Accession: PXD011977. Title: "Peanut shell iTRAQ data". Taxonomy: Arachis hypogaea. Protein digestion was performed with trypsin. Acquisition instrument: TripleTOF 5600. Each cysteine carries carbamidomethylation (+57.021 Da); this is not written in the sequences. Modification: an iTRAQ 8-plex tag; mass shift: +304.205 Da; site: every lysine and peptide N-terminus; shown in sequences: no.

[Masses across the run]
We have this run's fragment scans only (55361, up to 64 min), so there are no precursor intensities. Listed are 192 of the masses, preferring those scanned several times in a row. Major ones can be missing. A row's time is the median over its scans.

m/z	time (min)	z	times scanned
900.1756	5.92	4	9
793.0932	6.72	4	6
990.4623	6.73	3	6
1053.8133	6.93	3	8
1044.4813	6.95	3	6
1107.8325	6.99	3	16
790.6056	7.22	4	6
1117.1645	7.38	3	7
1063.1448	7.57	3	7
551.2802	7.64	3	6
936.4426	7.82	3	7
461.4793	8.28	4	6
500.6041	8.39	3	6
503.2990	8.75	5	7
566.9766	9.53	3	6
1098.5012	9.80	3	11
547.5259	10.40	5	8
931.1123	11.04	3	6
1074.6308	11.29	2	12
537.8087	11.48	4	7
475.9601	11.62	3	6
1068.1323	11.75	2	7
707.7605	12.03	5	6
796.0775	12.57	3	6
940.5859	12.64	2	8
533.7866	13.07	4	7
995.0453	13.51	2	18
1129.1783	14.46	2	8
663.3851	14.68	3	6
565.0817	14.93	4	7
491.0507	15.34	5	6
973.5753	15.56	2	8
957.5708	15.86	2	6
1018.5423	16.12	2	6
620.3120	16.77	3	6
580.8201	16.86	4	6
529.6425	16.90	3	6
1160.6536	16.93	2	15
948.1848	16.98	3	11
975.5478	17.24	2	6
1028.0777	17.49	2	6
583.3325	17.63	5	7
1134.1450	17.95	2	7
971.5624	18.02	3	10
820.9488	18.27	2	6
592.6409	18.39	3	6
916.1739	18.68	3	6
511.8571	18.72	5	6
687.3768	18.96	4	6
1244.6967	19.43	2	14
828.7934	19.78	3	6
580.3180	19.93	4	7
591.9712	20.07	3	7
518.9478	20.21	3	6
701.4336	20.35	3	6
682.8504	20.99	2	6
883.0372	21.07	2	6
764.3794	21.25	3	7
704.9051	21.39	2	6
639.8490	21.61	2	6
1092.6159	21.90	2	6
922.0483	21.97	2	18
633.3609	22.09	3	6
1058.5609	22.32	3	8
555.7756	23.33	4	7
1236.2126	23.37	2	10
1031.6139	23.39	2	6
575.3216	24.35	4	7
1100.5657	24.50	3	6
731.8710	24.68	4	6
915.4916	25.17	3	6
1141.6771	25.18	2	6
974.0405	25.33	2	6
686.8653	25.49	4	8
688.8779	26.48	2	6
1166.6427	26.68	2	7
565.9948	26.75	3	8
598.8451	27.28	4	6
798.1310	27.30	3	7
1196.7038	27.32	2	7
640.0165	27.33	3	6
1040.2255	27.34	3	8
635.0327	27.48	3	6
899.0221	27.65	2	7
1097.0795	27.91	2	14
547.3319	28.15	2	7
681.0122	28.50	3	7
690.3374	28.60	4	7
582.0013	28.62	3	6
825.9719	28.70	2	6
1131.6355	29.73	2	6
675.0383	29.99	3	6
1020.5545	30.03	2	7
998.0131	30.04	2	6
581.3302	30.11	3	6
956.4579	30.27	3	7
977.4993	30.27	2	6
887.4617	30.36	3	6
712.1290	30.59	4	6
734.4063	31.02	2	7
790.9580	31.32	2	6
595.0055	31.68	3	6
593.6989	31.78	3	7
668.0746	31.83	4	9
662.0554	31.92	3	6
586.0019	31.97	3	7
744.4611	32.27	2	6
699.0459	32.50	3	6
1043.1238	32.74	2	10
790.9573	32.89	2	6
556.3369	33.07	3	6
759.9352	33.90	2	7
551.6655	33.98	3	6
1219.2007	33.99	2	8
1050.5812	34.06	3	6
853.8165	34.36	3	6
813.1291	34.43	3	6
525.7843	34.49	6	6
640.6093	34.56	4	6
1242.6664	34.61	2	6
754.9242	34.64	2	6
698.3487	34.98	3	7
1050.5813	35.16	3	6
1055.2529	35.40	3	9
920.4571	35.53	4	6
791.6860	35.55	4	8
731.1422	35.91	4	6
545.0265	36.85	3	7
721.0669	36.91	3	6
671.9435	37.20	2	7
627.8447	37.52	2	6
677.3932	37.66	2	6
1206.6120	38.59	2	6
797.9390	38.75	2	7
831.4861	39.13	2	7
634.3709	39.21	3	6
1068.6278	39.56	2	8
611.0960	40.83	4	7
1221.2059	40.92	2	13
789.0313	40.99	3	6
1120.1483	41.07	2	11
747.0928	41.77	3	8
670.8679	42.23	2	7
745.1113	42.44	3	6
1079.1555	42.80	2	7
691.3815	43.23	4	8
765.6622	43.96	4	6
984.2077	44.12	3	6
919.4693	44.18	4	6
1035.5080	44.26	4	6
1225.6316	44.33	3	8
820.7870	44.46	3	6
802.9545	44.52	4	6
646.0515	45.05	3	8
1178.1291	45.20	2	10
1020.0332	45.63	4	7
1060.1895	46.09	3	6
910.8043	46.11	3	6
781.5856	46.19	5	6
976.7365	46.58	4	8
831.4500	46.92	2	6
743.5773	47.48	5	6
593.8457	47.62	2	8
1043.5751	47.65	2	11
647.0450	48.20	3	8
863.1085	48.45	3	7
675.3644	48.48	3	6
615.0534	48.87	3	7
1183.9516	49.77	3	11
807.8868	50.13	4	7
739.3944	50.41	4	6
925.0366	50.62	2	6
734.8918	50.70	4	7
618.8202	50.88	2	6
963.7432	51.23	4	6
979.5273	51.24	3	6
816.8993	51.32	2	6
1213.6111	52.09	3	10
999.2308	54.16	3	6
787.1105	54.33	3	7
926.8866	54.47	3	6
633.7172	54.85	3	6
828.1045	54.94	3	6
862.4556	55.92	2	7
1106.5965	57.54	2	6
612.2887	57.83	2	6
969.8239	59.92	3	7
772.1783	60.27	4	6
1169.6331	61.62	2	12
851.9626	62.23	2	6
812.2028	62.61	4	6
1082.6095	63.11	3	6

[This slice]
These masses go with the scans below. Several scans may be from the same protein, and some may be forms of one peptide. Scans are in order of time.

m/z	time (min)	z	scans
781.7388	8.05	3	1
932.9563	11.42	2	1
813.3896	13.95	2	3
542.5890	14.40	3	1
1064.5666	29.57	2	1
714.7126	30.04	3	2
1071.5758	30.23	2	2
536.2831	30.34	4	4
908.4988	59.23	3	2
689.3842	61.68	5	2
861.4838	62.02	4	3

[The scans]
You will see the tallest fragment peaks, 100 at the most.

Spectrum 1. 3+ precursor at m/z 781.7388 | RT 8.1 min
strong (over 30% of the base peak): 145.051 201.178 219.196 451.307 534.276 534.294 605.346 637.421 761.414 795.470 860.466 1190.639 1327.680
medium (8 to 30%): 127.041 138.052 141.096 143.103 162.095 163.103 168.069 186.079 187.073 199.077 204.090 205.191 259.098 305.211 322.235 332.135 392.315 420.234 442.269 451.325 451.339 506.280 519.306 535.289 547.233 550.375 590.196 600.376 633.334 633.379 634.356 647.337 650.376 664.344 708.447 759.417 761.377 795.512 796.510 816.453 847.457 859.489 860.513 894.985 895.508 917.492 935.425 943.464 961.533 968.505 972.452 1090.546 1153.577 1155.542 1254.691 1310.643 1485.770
Interpreted peaks: [(451.33, "y_1"), (637.42, "y_3"), (708.45, "y_4"), (420.23, "b_1"), (534.28, "b_2"), (761.41, "b_4"), (860.47, "b_5"), (961.53, "b_6"), (506.28, "a_2"), (605.35, "a_3"), (305.21, "intact tag")]
Assignment: DNVQVTETNNESASVK
Certainty: 85%
Close rivals: none

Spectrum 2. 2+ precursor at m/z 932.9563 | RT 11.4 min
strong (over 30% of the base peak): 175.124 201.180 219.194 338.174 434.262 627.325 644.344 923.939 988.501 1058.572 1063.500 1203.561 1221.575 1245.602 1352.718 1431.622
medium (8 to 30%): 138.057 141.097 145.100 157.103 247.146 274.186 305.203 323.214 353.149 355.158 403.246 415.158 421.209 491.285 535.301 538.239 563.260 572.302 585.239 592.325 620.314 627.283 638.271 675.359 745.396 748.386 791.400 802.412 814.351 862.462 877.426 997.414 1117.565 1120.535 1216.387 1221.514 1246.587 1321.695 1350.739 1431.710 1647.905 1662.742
Interpreted peaks: [(175.12, "y_1"), (274.19, "y_2"), (644.34, "y_6"), (745.40, "y_7"), (802.41, "y_8"), (988.50, "y_9"), (1245.60, "y_11"), (1431.62, "y_13"), (434.26, "b_1"), (491.29, "b_2"), (620.31, "b_3"), (748.39, "b_4"), (877.43, "b_5"), (1063.50, "b_6"), (1120.54, "b_7"), (1221.58, "b_8"), (627.33, "y_6-NH3"), (1203.56, "b_8-H2O"), (592.33, "a_3"), (923.94, "precursor-H2O 2+")]
Assignment: EGEQEWGTPGSEVR
Certainty: 99%
Close rivals: none

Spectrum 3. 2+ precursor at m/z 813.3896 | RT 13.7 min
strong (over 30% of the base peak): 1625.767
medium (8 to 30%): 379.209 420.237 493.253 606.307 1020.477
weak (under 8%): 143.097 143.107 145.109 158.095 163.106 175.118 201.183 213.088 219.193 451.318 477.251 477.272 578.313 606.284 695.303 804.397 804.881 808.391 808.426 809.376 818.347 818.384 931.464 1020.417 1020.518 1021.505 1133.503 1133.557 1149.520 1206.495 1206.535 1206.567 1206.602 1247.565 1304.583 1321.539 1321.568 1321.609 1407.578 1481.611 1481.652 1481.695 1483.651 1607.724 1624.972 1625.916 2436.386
Interpreted peaks: [(175.12, "y_1"), (379.21, "y_3"), (493.25, "y_4"), (695.30, "y_6"), (808.39, "y_7"), (1020.48, "y_9"), (1149.52, "y_10"), (1206.54, "y_11"), (420.24, "b_1"), (606.31, "b_3"), (818.38, "b_5"), (931.46, "b_6"), (1247.57, "b_9"), (158.10, "y_1-NH3"), (578.31, "a_3"), (804.40, "precursor-H2O 2+"), (804.88, "precursor-NH3 2+"), (1625.77, "precursor")]
Assignment: DGEPDLSN[+0.9840]NFGR
Certainty: 90%
Close rivals: DGEPDLSNN[+0.9840]FGR - 5%

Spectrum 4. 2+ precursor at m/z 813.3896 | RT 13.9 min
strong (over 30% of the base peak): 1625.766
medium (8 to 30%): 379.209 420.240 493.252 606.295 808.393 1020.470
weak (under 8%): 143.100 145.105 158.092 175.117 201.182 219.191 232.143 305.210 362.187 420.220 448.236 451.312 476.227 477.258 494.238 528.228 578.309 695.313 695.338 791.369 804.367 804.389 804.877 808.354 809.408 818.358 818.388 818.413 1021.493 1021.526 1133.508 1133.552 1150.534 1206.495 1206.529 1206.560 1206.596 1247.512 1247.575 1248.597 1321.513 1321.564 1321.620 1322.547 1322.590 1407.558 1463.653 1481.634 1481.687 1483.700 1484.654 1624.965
Same precursor as scan 3 and at about the same time. The peaks in common include that scan's b_9, y_1, y_3, y_4, y_6, y_7, y_9 and y_11.
Interpreted peaks: [(175.12, "y_1"), (232.14, "y_2"), (379.21, "y_3"), (493.25, "y_4"), (695.31, "y_6"), (808.39, "y_7"), (1020.47, "y_9"), (1206.53, "y_11"), (420.24, "b_1"), (477.26, "b_2"), (606.30, "b_3"), (818.39, "b_5"), (1133.51, "b_8"), (1247.58, "b_9"), (158.09, "y_1-NH3"), (362.19, "y_3-NH3"), (476.23, "y_4-NH3"), (791.37, "y_7-NH3"), (578.31, "a_3"), (804.39, "precursor-H2O 2+"), (804.88, "precursor-NH3 2+"), (1625.77, "precursor"), (528.23, "int(PDLSN[+0.9840])"), (305.21, "intact tag")]
Assignment: DGEPDLSN[+0.9840]NFGR
Certainty: 90%
Close rivals: DGEPDLSNN[+0.9840]FGR - 5%

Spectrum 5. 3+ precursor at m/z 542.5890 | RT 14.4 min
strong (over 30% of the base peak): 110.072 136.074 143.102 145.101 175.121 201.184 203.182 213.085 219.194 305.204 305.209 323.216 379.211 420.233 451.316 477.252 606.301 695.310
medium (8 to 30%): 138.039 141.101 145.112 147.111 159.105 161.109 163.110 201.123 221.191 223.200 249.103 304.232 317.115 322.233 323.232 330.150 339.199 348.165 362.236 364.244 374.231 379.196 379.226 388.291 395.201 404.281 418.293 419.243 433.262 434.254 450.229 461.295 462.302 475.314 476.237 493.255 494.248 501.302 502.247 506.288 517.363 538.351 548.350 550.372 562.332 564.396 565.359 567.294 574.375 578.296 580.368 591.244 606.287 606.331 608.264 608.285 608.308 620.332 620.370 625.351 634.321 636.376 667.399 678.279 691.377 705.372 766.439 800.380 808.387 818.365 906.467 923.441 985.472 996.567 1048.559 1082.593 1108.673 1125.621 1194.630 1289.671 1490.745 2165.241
The same neutral mass as scan 3, at another charge. Recurring here: scan 3's b_1, b_3, y_1, y_3, y_4, y_6 and y_7.
Interpreted peaks: [(175.12, "y_1"), (379.21, "y_3"), (493.26, "y_4"), (608.29, "y_5"), (695.31, "y_6"), (348.17, "y_6 2+"), (808.39, "y_7"), (420.23, "b_1"), (477.25, "b_2"), (606.30, "b_3"), (591.24, "y_5-NH3"), (678.28, "y_6-NH3"), (800.38, "b_5-H2O")]
Assignment: DGEPDLSN[+0.9840]NFGR
Certainty: 60%
Close rivals: DGEPDLSNN[+0.9840]FGR - 40%

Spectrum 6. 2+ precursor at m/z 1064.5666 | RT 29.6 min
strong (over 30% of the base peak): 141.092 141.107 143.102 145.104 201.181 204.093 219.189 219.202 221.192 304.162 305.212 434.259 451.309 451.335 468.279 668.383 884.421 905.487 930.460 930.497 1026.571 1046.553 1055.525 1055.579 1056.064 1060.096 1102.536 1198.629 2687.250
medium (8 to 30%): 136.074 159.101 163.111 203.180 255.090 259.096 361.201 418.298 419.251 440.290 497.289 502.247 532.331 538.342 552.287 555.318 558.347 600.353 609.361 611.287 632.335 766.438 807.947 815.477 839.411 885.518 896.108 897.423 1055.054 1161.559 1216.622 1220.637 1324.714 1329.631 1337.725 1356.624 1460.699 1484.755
Interpreted peaks: [(1026.57, "y_6"), (1198.63, "y_8"), (468.28, "b_1"), (555.32, "b_2"), (668.38, "b_3"), (930.50, "b_5"), (1102.54, "b_7"), (1056.06, "precursor-NH3 2+"), (136.07, "Y immonium"), (305.21, "intact tag")]
Assignment: YSIFDGDIGQNYK
Certainty: 50%
Close rivals: none

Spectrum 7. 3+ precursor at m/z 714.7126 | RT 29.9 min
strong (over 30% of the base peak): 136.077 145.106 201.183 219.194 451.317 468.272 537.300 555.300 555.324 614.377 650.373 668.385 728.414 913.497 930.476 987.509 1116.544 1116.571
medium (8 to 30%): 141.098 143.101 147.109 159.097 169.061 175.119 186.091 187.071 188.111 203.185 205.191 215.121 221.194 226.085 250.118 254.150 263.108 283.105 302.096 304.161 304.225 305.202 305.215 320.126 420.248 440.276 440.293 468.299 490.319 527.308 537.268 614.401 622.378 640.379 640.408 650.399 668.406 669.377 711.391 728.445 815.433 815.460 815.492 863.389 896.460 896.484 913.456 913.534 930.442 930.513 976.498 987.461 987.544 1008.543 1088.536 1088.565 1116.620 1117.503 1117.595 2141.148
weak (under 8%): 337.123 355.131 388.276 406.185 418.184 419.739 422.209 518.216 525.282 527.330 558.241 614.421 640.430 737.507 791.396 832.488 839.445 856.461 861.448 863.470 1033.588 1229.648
Interpreted peaks: [(451.32, "y_1"), (614.38, "y_2"), (728.41, "y_3"), (856.46, "y_4"), (913.50, "y_5"), (468.27, "b_1"), (555.30, "b_2"), (668.39, "b_3"), (815.46, "b_4"), (930.48, "b_5"), (987.51, "b_6"), (1116.54, "b_7"), (1229.65, "b_8"), (711.39, "y_3-NH3"), (839.45, "y_4-NH3"), (896.48, "y_5-NH3"), (537.30, "b_2-H2O"), (650.37, "b_3-H2O"), (440.28, "a_1"), (527.31, "a_2"), (640.41, "a_3"), (169.06, "int(GE-H2O)"), (187.07, "int(GE)"), (302.10, "int(DGE)"), (136.08, "Y immonium")]
Assignment: YSIFDGEIGQNYK
Certainty: 99%
Close rivals: none

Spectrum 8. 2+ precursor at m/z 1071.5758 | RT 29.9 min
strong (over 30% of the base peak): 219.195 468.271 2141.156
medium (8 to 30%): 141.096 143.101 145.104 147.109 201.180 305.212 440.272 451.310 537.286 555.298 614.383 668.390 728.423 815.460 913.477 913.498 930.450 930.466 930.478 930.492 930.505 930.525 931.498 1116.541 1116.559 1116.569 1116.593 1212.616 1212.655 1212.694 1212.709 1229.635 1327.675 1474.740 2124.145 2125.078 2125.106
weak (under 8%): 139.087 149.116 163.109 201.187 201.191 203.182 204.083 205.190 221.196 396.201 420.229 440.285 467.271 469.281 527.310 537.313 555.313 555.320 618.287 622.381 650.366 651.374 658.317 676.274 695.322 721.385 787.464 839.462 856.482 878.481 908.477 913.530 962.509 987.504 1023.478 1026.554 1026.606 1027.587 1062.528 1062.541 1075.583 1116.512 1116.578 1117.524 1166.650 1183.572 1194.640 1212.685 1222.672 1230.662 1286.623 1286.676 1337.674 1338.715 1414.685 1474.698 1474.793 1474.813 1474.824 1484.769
The same neutral mass as scan 7, at another charge and at about the same time. Shared peaks include scan 7's b_5, b_6, b_7, b_8, y_1, y_2, y_3 and y_5.
Interpreted peaks: [(451.31, "y_1"), (614.38, "y_2"), (728.42, "y_3"), (856.48, "y_4"), (913.50, "y_5"), (1026.61, "y_6"), (1212.66, "y_8"), (1327.68, "y_9"), (1474.74, "y_10"), (468.27, "b_1"), (555.31, "b_2"), (668.39, "b_3"), (815.46, "b_4"), (930.49, "b_5"), (987.50, "b_6"), (1116.56, "b_7"), (1229.64, "b_8"), (1286.68, "b_9"), (839.46, "y_4-NH3"), (1194.64, "y_8-H2O"), (440.29, "a_1"), (527.31, "a_2"), (787.46, "a_4"), (305.21, "intact tag")]
Assignment: YSIFDGEIGQNYK
Certainty: 99%
Close rivals: none

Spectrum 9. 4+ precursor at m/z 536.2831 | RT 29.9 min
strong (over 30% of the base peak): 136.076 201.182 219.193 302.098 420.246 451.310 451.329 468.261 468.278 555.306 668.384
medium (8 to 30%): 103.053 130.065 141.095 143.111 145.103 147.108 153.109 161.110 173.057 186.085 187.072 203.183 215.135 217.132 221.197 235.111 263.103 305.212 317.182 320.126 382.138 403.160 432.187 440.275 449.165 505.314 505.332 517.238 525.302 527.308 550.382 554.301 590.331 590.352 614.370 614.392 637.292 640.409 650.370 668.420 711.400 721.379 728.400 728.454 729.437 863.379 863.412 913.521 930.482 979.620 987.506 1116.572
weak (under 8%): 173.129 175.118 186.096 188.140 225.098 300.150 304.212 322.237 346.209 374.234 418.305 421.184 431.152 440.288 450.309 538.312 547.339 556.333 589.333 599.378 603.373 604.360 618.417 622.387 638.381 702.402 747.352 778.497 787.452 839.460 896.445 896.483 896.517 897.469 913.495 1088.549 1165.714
Same neutral mass as scan 7, in a different charge state and at about the same time. The peaks in common include scan 7's b_1, b_2, b_3, b_5, b_6, y_1, y_2 and y_5.
Interpreted peaks: [(451.31, "y_1"), (614.39, "y_2"), (913.50, "y_5"), (468.28, "b_1"), (555.31, "b_2"), (668.38, "b_3"), (930.48, "b_5"), (987.51, "b_6"), (1116.57, "b_7"), (711.40, "y_3-NH3"), (839.46, "y_4-NH3"), (896.48, "y_5-NH3"), (650.37, "b_3-H2O"), (440.28, "a_1"), (527.31, "a_2"), (640.41, "a_3"), (1088.55, "a_7"), (302.10, "int(DGE)"), (449.17, "int(FDGE)"), (136.08, "Y immonium"), (305.21, "intact tag")]
Assignment: YSIFDGEIGQNYK
Certainty: 99%
Close rivals: none

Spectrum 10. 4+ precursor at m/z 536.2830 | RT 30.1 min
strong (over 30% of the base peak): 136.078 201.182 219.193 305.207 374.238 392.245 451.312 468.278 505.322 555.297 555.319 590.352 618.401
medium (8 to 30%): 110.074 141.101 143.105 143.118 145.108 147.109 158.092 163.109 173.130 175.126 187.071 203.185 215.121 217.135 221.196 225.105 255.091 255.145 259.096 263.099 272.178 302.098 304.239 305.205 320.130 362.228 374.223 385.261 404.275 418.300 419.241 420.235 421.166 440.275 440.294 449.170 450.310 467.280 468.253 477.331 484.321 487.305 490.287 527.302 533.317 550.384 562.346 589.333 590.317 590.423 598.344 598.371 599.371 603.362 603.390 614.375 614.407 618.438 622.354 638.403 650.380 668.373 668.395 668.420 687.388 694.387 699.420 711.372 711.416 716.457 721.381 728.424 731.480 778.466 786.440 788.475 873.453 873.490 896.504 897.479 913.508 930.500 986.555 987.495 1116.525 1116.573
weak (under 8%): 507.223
The same precursor as scan 9 and at about the same time. Recurring here: scan 9's b_1, b_2, b_3, b_5, b_6, b_7, y_1 and y_5.
Interpreted peaks: [(451.31, "y_1"), (614.38, "y_2"), (728.42, "y_3"), (913.51, "y_5"), (468.28, "b_1"), (555.30, "b_2"), (668.40, "b_3"), (930.50, "b_5"), (987.50, "b_6"), (1116.57, "b_7"), (420.24, "y_4-NH3 2+"), (650.38, "b_3-H2O"), (440.28, "a_1"), (302.10, "int(DGE)"), (449.17, "int(FDGE)"), (136.08, "Y immonium")]
Assignment: YSIFDGEIGQNYK
Certainty: 99%
Close rivals: none

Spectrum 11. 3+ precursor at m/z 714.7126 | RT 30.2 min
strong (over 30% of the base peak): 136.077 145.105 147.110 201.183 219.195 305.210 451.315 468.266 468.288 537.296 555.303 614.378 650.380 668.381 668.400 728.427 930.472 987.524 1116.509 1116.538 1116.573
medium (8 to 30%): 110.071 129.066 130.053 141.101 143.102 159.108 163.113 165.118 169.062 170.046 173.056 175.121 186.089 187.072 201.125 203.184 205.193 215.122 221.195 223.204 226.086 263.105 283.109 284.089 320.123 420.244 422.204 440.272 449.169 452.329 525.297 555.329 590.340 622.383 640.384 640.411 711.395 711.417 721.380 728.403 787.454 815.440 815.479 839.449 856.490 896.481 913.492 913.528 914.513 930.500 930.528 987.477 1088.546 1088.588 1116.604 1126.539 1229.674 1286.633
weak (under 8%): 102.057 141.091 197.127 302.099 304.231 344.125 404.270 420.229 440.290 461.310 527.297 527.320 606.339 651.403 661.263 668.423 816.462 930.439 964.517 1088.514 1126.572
Same precursor as scan 7 and at about the same time. The peaks in common include scan 7's b_2, b_3, b_6, b_7, y_1, y_2, y_3 and y_5.
Interpreted peaks: [(451.32, "y_1"), (614.38, "y_2"), (728.43, "y_3"), (856.49, "y_4"), (913.49, "y_5"), (555.30, "b_2"), (668.40, "b_3"), (930.50, "b_5"), (987.52, "b_6"), (1116.54, "b_7"), (1286.63, "b_9"), (711.40, "y_3-NH3"), (839.45, "y_4-NH3"), (420.23, "y_4-NH3 2+"), (896.48, "y_5-NH3"), (537.30, "b_2-H2O"), (650.38, "b_3-H2O"), (440.27, "a_1"), (527.32, "a_2"), (1088.55, "a_7"), (302.10, "int(DGE)"), (320.12, "int(FDG)"), (136.08, "Y immonium"), (305.21, "intact tag")]
Assignment: YSIFDGEIGQNYK
Certainty: 99%
Close rivals: none

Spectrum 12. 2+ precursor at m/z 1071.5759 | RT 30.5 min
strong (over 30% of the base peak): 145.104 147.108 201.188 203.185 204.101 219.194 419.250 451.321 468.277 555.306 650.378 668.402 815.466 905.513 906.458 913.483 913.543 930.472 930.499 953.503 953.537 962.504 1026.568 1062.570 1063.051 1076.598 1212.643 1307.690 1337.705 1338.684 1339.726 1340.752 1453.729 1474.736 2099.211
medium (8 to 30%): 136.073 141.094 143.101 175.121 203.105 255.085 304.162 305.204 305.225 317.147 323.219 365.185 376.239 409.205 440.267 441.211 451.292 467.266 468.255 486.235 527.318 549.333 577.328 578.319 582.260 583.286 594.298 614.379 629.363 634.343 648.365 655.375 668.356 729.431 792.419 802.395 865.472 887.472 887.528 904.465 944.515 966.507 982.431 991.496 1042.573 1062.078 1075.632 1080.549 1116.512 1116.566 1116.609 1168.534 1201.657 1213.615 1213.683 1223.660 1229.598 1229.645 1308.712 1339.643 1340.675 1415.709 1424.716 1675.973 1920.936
The same precursor as scan 8. Shared peaks include scan 8's b_4, b_5, b_7, b_8, y_1, y_2, y_8 and y_10.
Interpreted peaks: [(451.32, "y_1"), (614.38, "y_2"), (578.32, "y_7 2+"), (1212.64, "y_8"), (1474.74, "y_10"), (468.28, "b_1"), (555.31, "b_2"), (668.40, "b_3"), (815.47, "b_4"), (930.50, "b_5"), (1116.57, "b_7"), (1229.65, "b_8"), (650.38, "b_3-H2O"), (527.32, "a_2"), (1062.57, "precursor-H2O 2+"), (1063.05, "precursor-NH3 2+"), (136.07, "Y immonium")]
Assignment: YSIFDGEIGQNYK
Certainty: 99%
Close rivals: none

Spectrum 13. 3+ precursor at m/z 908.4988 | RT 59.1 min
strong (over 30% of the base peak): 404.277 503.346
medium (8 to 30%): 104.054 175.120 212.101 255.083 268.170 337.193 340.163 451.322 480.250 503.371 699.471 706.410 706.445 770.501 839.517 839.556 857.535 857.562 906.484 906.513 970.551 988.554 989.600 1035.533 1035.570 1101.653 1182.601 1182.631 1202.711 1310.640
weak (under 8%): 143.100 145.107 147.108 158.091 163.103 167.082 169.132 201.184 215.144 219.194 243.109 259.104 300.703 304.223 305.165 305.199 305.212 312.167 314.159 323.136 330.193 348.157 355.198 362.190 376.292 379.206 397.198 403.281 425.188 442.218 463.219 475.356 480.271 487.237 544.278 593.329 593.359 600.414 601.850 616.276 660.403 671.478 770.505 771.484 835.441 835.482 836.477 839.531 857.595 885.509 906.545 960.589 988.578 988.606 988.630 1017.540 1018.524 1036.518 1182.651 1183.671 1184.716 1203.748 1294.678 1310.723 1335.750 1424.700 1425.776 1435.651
Interpreted peaks: [(175.12, "y_1"), (379.21, "y_3"), (480.25, "y_4"), (593.33, "y_5"), (706.41, "y_6"), (835.48, "y_7"), (906.51, "y_8"), (1035.53, "y_9"), (1182.60, "y_10"), (1310.64, "y_11"), (1424.70, "y_12"), (404.28, "b_1"), (503.35, "b_2"), (600.41, "b_3"), (699.47, "b_4"), (770.51, "b_5"), (857.54, "b_6"), (988.58, "b_7"), (1101.65, "b_8"), (1202.71, "b_9"), (158.09, "y_1-NH3"), (305.17, "y_2-NH3"), (463.22, "y_4-NH3"), (1017.54, "y_9-H2O"), (1018.52, "y_9-NH3"), (839.53, "b_6-H2O"), (970.55, "b_7-H2O"), (1184.72, "b_9-H2O"), (376.29, "a_1"), (475.36, "a_2"), (212.10, "int(PN)"), (243.11, "int(NQ)"), (355.20, "int(PVAS)"), (104.05, "M immonium"), (305.21, "intact tag")]
Assignment: VVPVASMLTPNQFEAELLTGFR
Certainty: 99%
Close rivals: none

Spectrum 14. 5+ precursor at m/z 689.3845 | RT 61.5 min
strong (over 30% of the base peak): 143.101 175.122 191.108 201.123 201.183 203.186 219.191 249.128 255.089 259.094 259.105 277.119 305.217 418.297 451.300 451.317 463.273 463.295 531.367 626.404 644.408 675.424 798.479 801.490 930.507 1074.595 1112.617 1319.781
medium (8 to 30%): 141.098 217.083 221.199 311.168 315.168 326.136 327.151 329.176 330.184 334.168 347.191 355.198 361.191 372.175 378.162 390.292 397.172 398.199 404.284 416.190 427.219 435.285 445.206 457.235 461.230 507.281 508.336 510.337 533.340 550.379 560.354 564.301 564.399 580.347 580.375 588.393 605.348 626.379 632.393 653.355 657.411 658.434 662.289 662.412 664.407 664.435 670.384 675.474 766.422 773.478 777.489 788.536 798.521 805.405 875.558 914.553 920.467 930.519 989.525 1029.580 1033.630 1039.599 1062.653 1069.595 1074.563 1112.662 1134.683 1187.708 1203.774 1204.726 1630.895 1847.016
Interpreted peaks: [(175.12, "y_1"), (798.48, "y_7"), (644.41, "y_9 2+"), (1847.02, "y_14"), (989.53, "y_15 2+"), (766.42, "y_18 3+"), (418.30, "b_1"), (588.39, "b_3"), (675.42, "b_4"), (875.56, "b_6"), (1033.63, "b_8"), (657.41, "b_4-H2O"), (914.55, "b_7-H2O")]
Assignment: IIGSLSGTLGYVMSEVEDGKPLSQVVR
Certainty: 90%
Close rivals: none

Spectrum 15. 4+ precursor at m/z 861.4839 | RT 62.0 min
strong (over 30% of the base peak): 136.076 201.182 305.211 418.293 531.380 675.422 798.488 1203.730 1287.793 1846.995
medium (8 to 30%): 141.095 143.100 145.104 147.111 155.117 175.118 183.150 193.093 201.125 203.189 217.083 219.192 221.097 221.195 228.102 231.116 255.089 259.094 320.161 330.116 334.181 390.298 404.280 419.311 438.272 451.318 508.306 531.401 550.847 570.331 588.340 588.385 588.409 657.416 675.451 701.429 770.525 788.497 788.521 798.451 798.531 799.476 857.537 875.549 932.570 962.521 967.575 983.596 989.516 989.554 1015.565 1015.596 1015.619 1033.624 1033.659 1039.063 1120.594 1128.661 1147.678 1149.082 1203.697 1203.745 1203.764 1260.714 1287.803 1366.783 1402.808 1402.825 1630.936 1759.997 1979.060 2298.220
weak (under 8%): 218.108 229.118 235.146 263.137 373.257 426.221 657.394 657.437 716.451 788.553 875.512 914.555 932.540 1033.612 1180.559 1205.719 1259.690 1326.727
The same neutral mass as scan 14, in a different charge state. Recurring here: scan 14's b_1, b_4, b_6, b_8, y_1, y_7, y_14 and y_15 2+.
Interpreted peaks: [(175.12, "y_1"), (373.26, "y_3"), (588.34, "y_5"), (701.43, "y_6"), (798.49, "y_7"), (1287.80, "y_9"), (1402.83, "y_10"), (1630.94, "y_12"), (1760.00, "y_13"), (1847.00, "y_14"), (989.52, "y_15 2+"), (1039.06, "y_16 2+"), (1120.59, "y_17 2+"), (418.29, "b_1"), (531.38, "b_2"), (588.41, "b_3"), (675.42, "b_4"), (788.52, "b_5"), (875.55, "b_6"), (932.57, "b_7"), (1033.62, "b_8"), (1203.73, "b_10"), (1366.78, "b_11"), (570.33, "y_5-H2O"), (657.42, "b_4-H2O"), (857.54, "b_6-H2O"), (914.56, "b_7-H2O"), (1015.62, "b_8-H2O"), (390.30, "a_1"), (217.08, "int(SE)"), (229.12, "int(EV)"), (231.12, "int(VM)"), (263.14, "int(YV)"), (320.16, "int(GYV)"), (136.08, "Y immonium"), (305.21, "intact tag")]
Assignment: IIGSLSGTLGYVMSEVEDGKPLSQVVR
Certainty: 99%
Close rivals: none

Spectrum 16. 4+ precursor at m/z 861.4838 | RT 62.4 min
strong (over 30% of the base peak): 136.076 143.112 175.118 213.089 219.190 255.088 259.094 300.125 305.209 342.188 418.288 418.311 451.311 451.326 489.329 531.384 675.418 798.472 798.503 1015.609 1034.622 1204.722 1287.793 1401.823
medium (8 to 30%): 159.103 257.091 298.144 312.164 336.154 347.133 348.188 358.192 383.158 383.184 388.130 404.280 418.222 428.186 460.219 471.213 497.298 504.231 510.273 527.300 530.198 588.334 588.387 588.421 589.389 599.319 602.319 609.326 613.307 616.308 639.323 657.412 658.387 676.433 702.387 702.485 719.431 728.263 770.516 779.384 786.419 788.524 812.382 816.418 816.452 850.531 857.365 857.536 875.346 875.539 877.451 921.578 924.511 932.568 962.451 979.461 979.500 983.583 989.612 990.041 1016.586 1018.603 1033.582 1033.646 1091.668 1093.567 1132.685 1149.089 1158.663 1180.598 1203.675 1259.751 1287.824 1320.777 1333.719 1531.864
Same precursor as scan 15 and at about the same time. Shared peaks include scan 15's b_4, b_5, b_6, b_7, y_1, y_5, y_7 and y_9.
Interpreted peaks: [(175.12, "y_1"), (588.33, "y_5"), (798.47, "y_7"), (1287.79, "y_9"), (1531.86, "y_11"), (1149.09, "y_18 2+"), (418.29, "b_1"), (531.38, "b_2"), (588.39, "b_3"), (675.42, "b_4"), (788.52, "b_5"), (875.54, "b_6"), (932.57, "b_7"), (657.41, "b_4-H2O"), (770.52, "b_5-H2O"), (857.54, "b_6-H2O"), (1015.61, "b_8-H2O"), (136.08, "Y immonium"), (305.21, "intact tag")]
Assignment: IIGSLSGTLGYVMSEVEDGKPLSQVVR
Certainty: 90%
Close rivals: none

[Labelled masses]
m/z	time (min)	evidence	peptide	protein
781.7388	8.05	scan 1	DNVQVTETNNESASVK	Bet v I/Major latex protein domain-containing protein (A0A444YDU9)
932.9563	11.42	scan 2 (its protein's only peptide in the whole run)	EGEQEWGTPGSEVR	Allergen Ara h 1, clone P17 (P43237) (rests on one peptide)
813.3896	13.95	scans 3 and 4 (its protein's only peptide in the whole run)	DGEPDLSN[+0.9840]NFGR (site uncertain)	Allergen Ara h 1, clone P17 (P43237) (rests on one peptide)
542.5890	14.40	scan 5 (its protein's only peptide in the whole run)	DGEPDLSN[+0.9840]NFGR (site uncertain)	Allergen Ara h 1, clone P17 (P43237) (rests on one peptide)
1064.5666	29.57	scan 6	YSIFDGDIGQNYK (uncertain)	Bet v I/Major latex protein domain-containing protein (A0A444YDU9), if the peptide is right
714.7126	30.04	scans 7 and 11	YSIFDGEIGQNYK	Bet v I/Major latex protein domain-containing protein (A0A444YDU9)
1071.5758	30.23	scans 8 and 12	YSIFDGEIGQNYK	Bet v I/Major latex protein domain-containing protein (A0A444YDU9)
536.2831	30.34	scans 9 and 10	YSIFDGEIGQNYK	Bet v I/Major latex protein domain-containing protein (A0A444YDU9)
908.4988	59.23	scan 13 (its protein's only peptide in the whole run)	VVPVASMLTPNQFEAELLTGFR	pyridoxal kinase (A0A445CRE7) (rests on one peptide)
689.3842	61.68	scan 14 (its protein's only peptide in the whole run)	IIGSLSGTLGYVMSEVEDGKPLSQVVR	Homoserine dehydrogenase (A0A444Z2C7) (rests on one peptide)
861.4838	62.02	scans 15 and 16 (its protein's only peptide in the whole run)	IIGSLSGTLGYVMSEVEDGKPLSQVVR	Homoserine dehydrogenase (A0A444Z2C7) (rests on one peptide)

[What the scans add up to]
- Scans 1, 7, 8, 9, 10, 11 and 12: 2 peptides of Bet v I/Major latex protein domain-containing protein (Ahy_B07g088131, A0A444YDU9). These scans cover residues 85-97 and 184-199 of its 235 residues. Scan 6 may belong here too.
- Scans 2, 3, 4 and 5: 2 peptides of Allergen Ara h 1, clone P17 (P43237). These scans cover residues 147-160 and 394-405 of its 614 residues.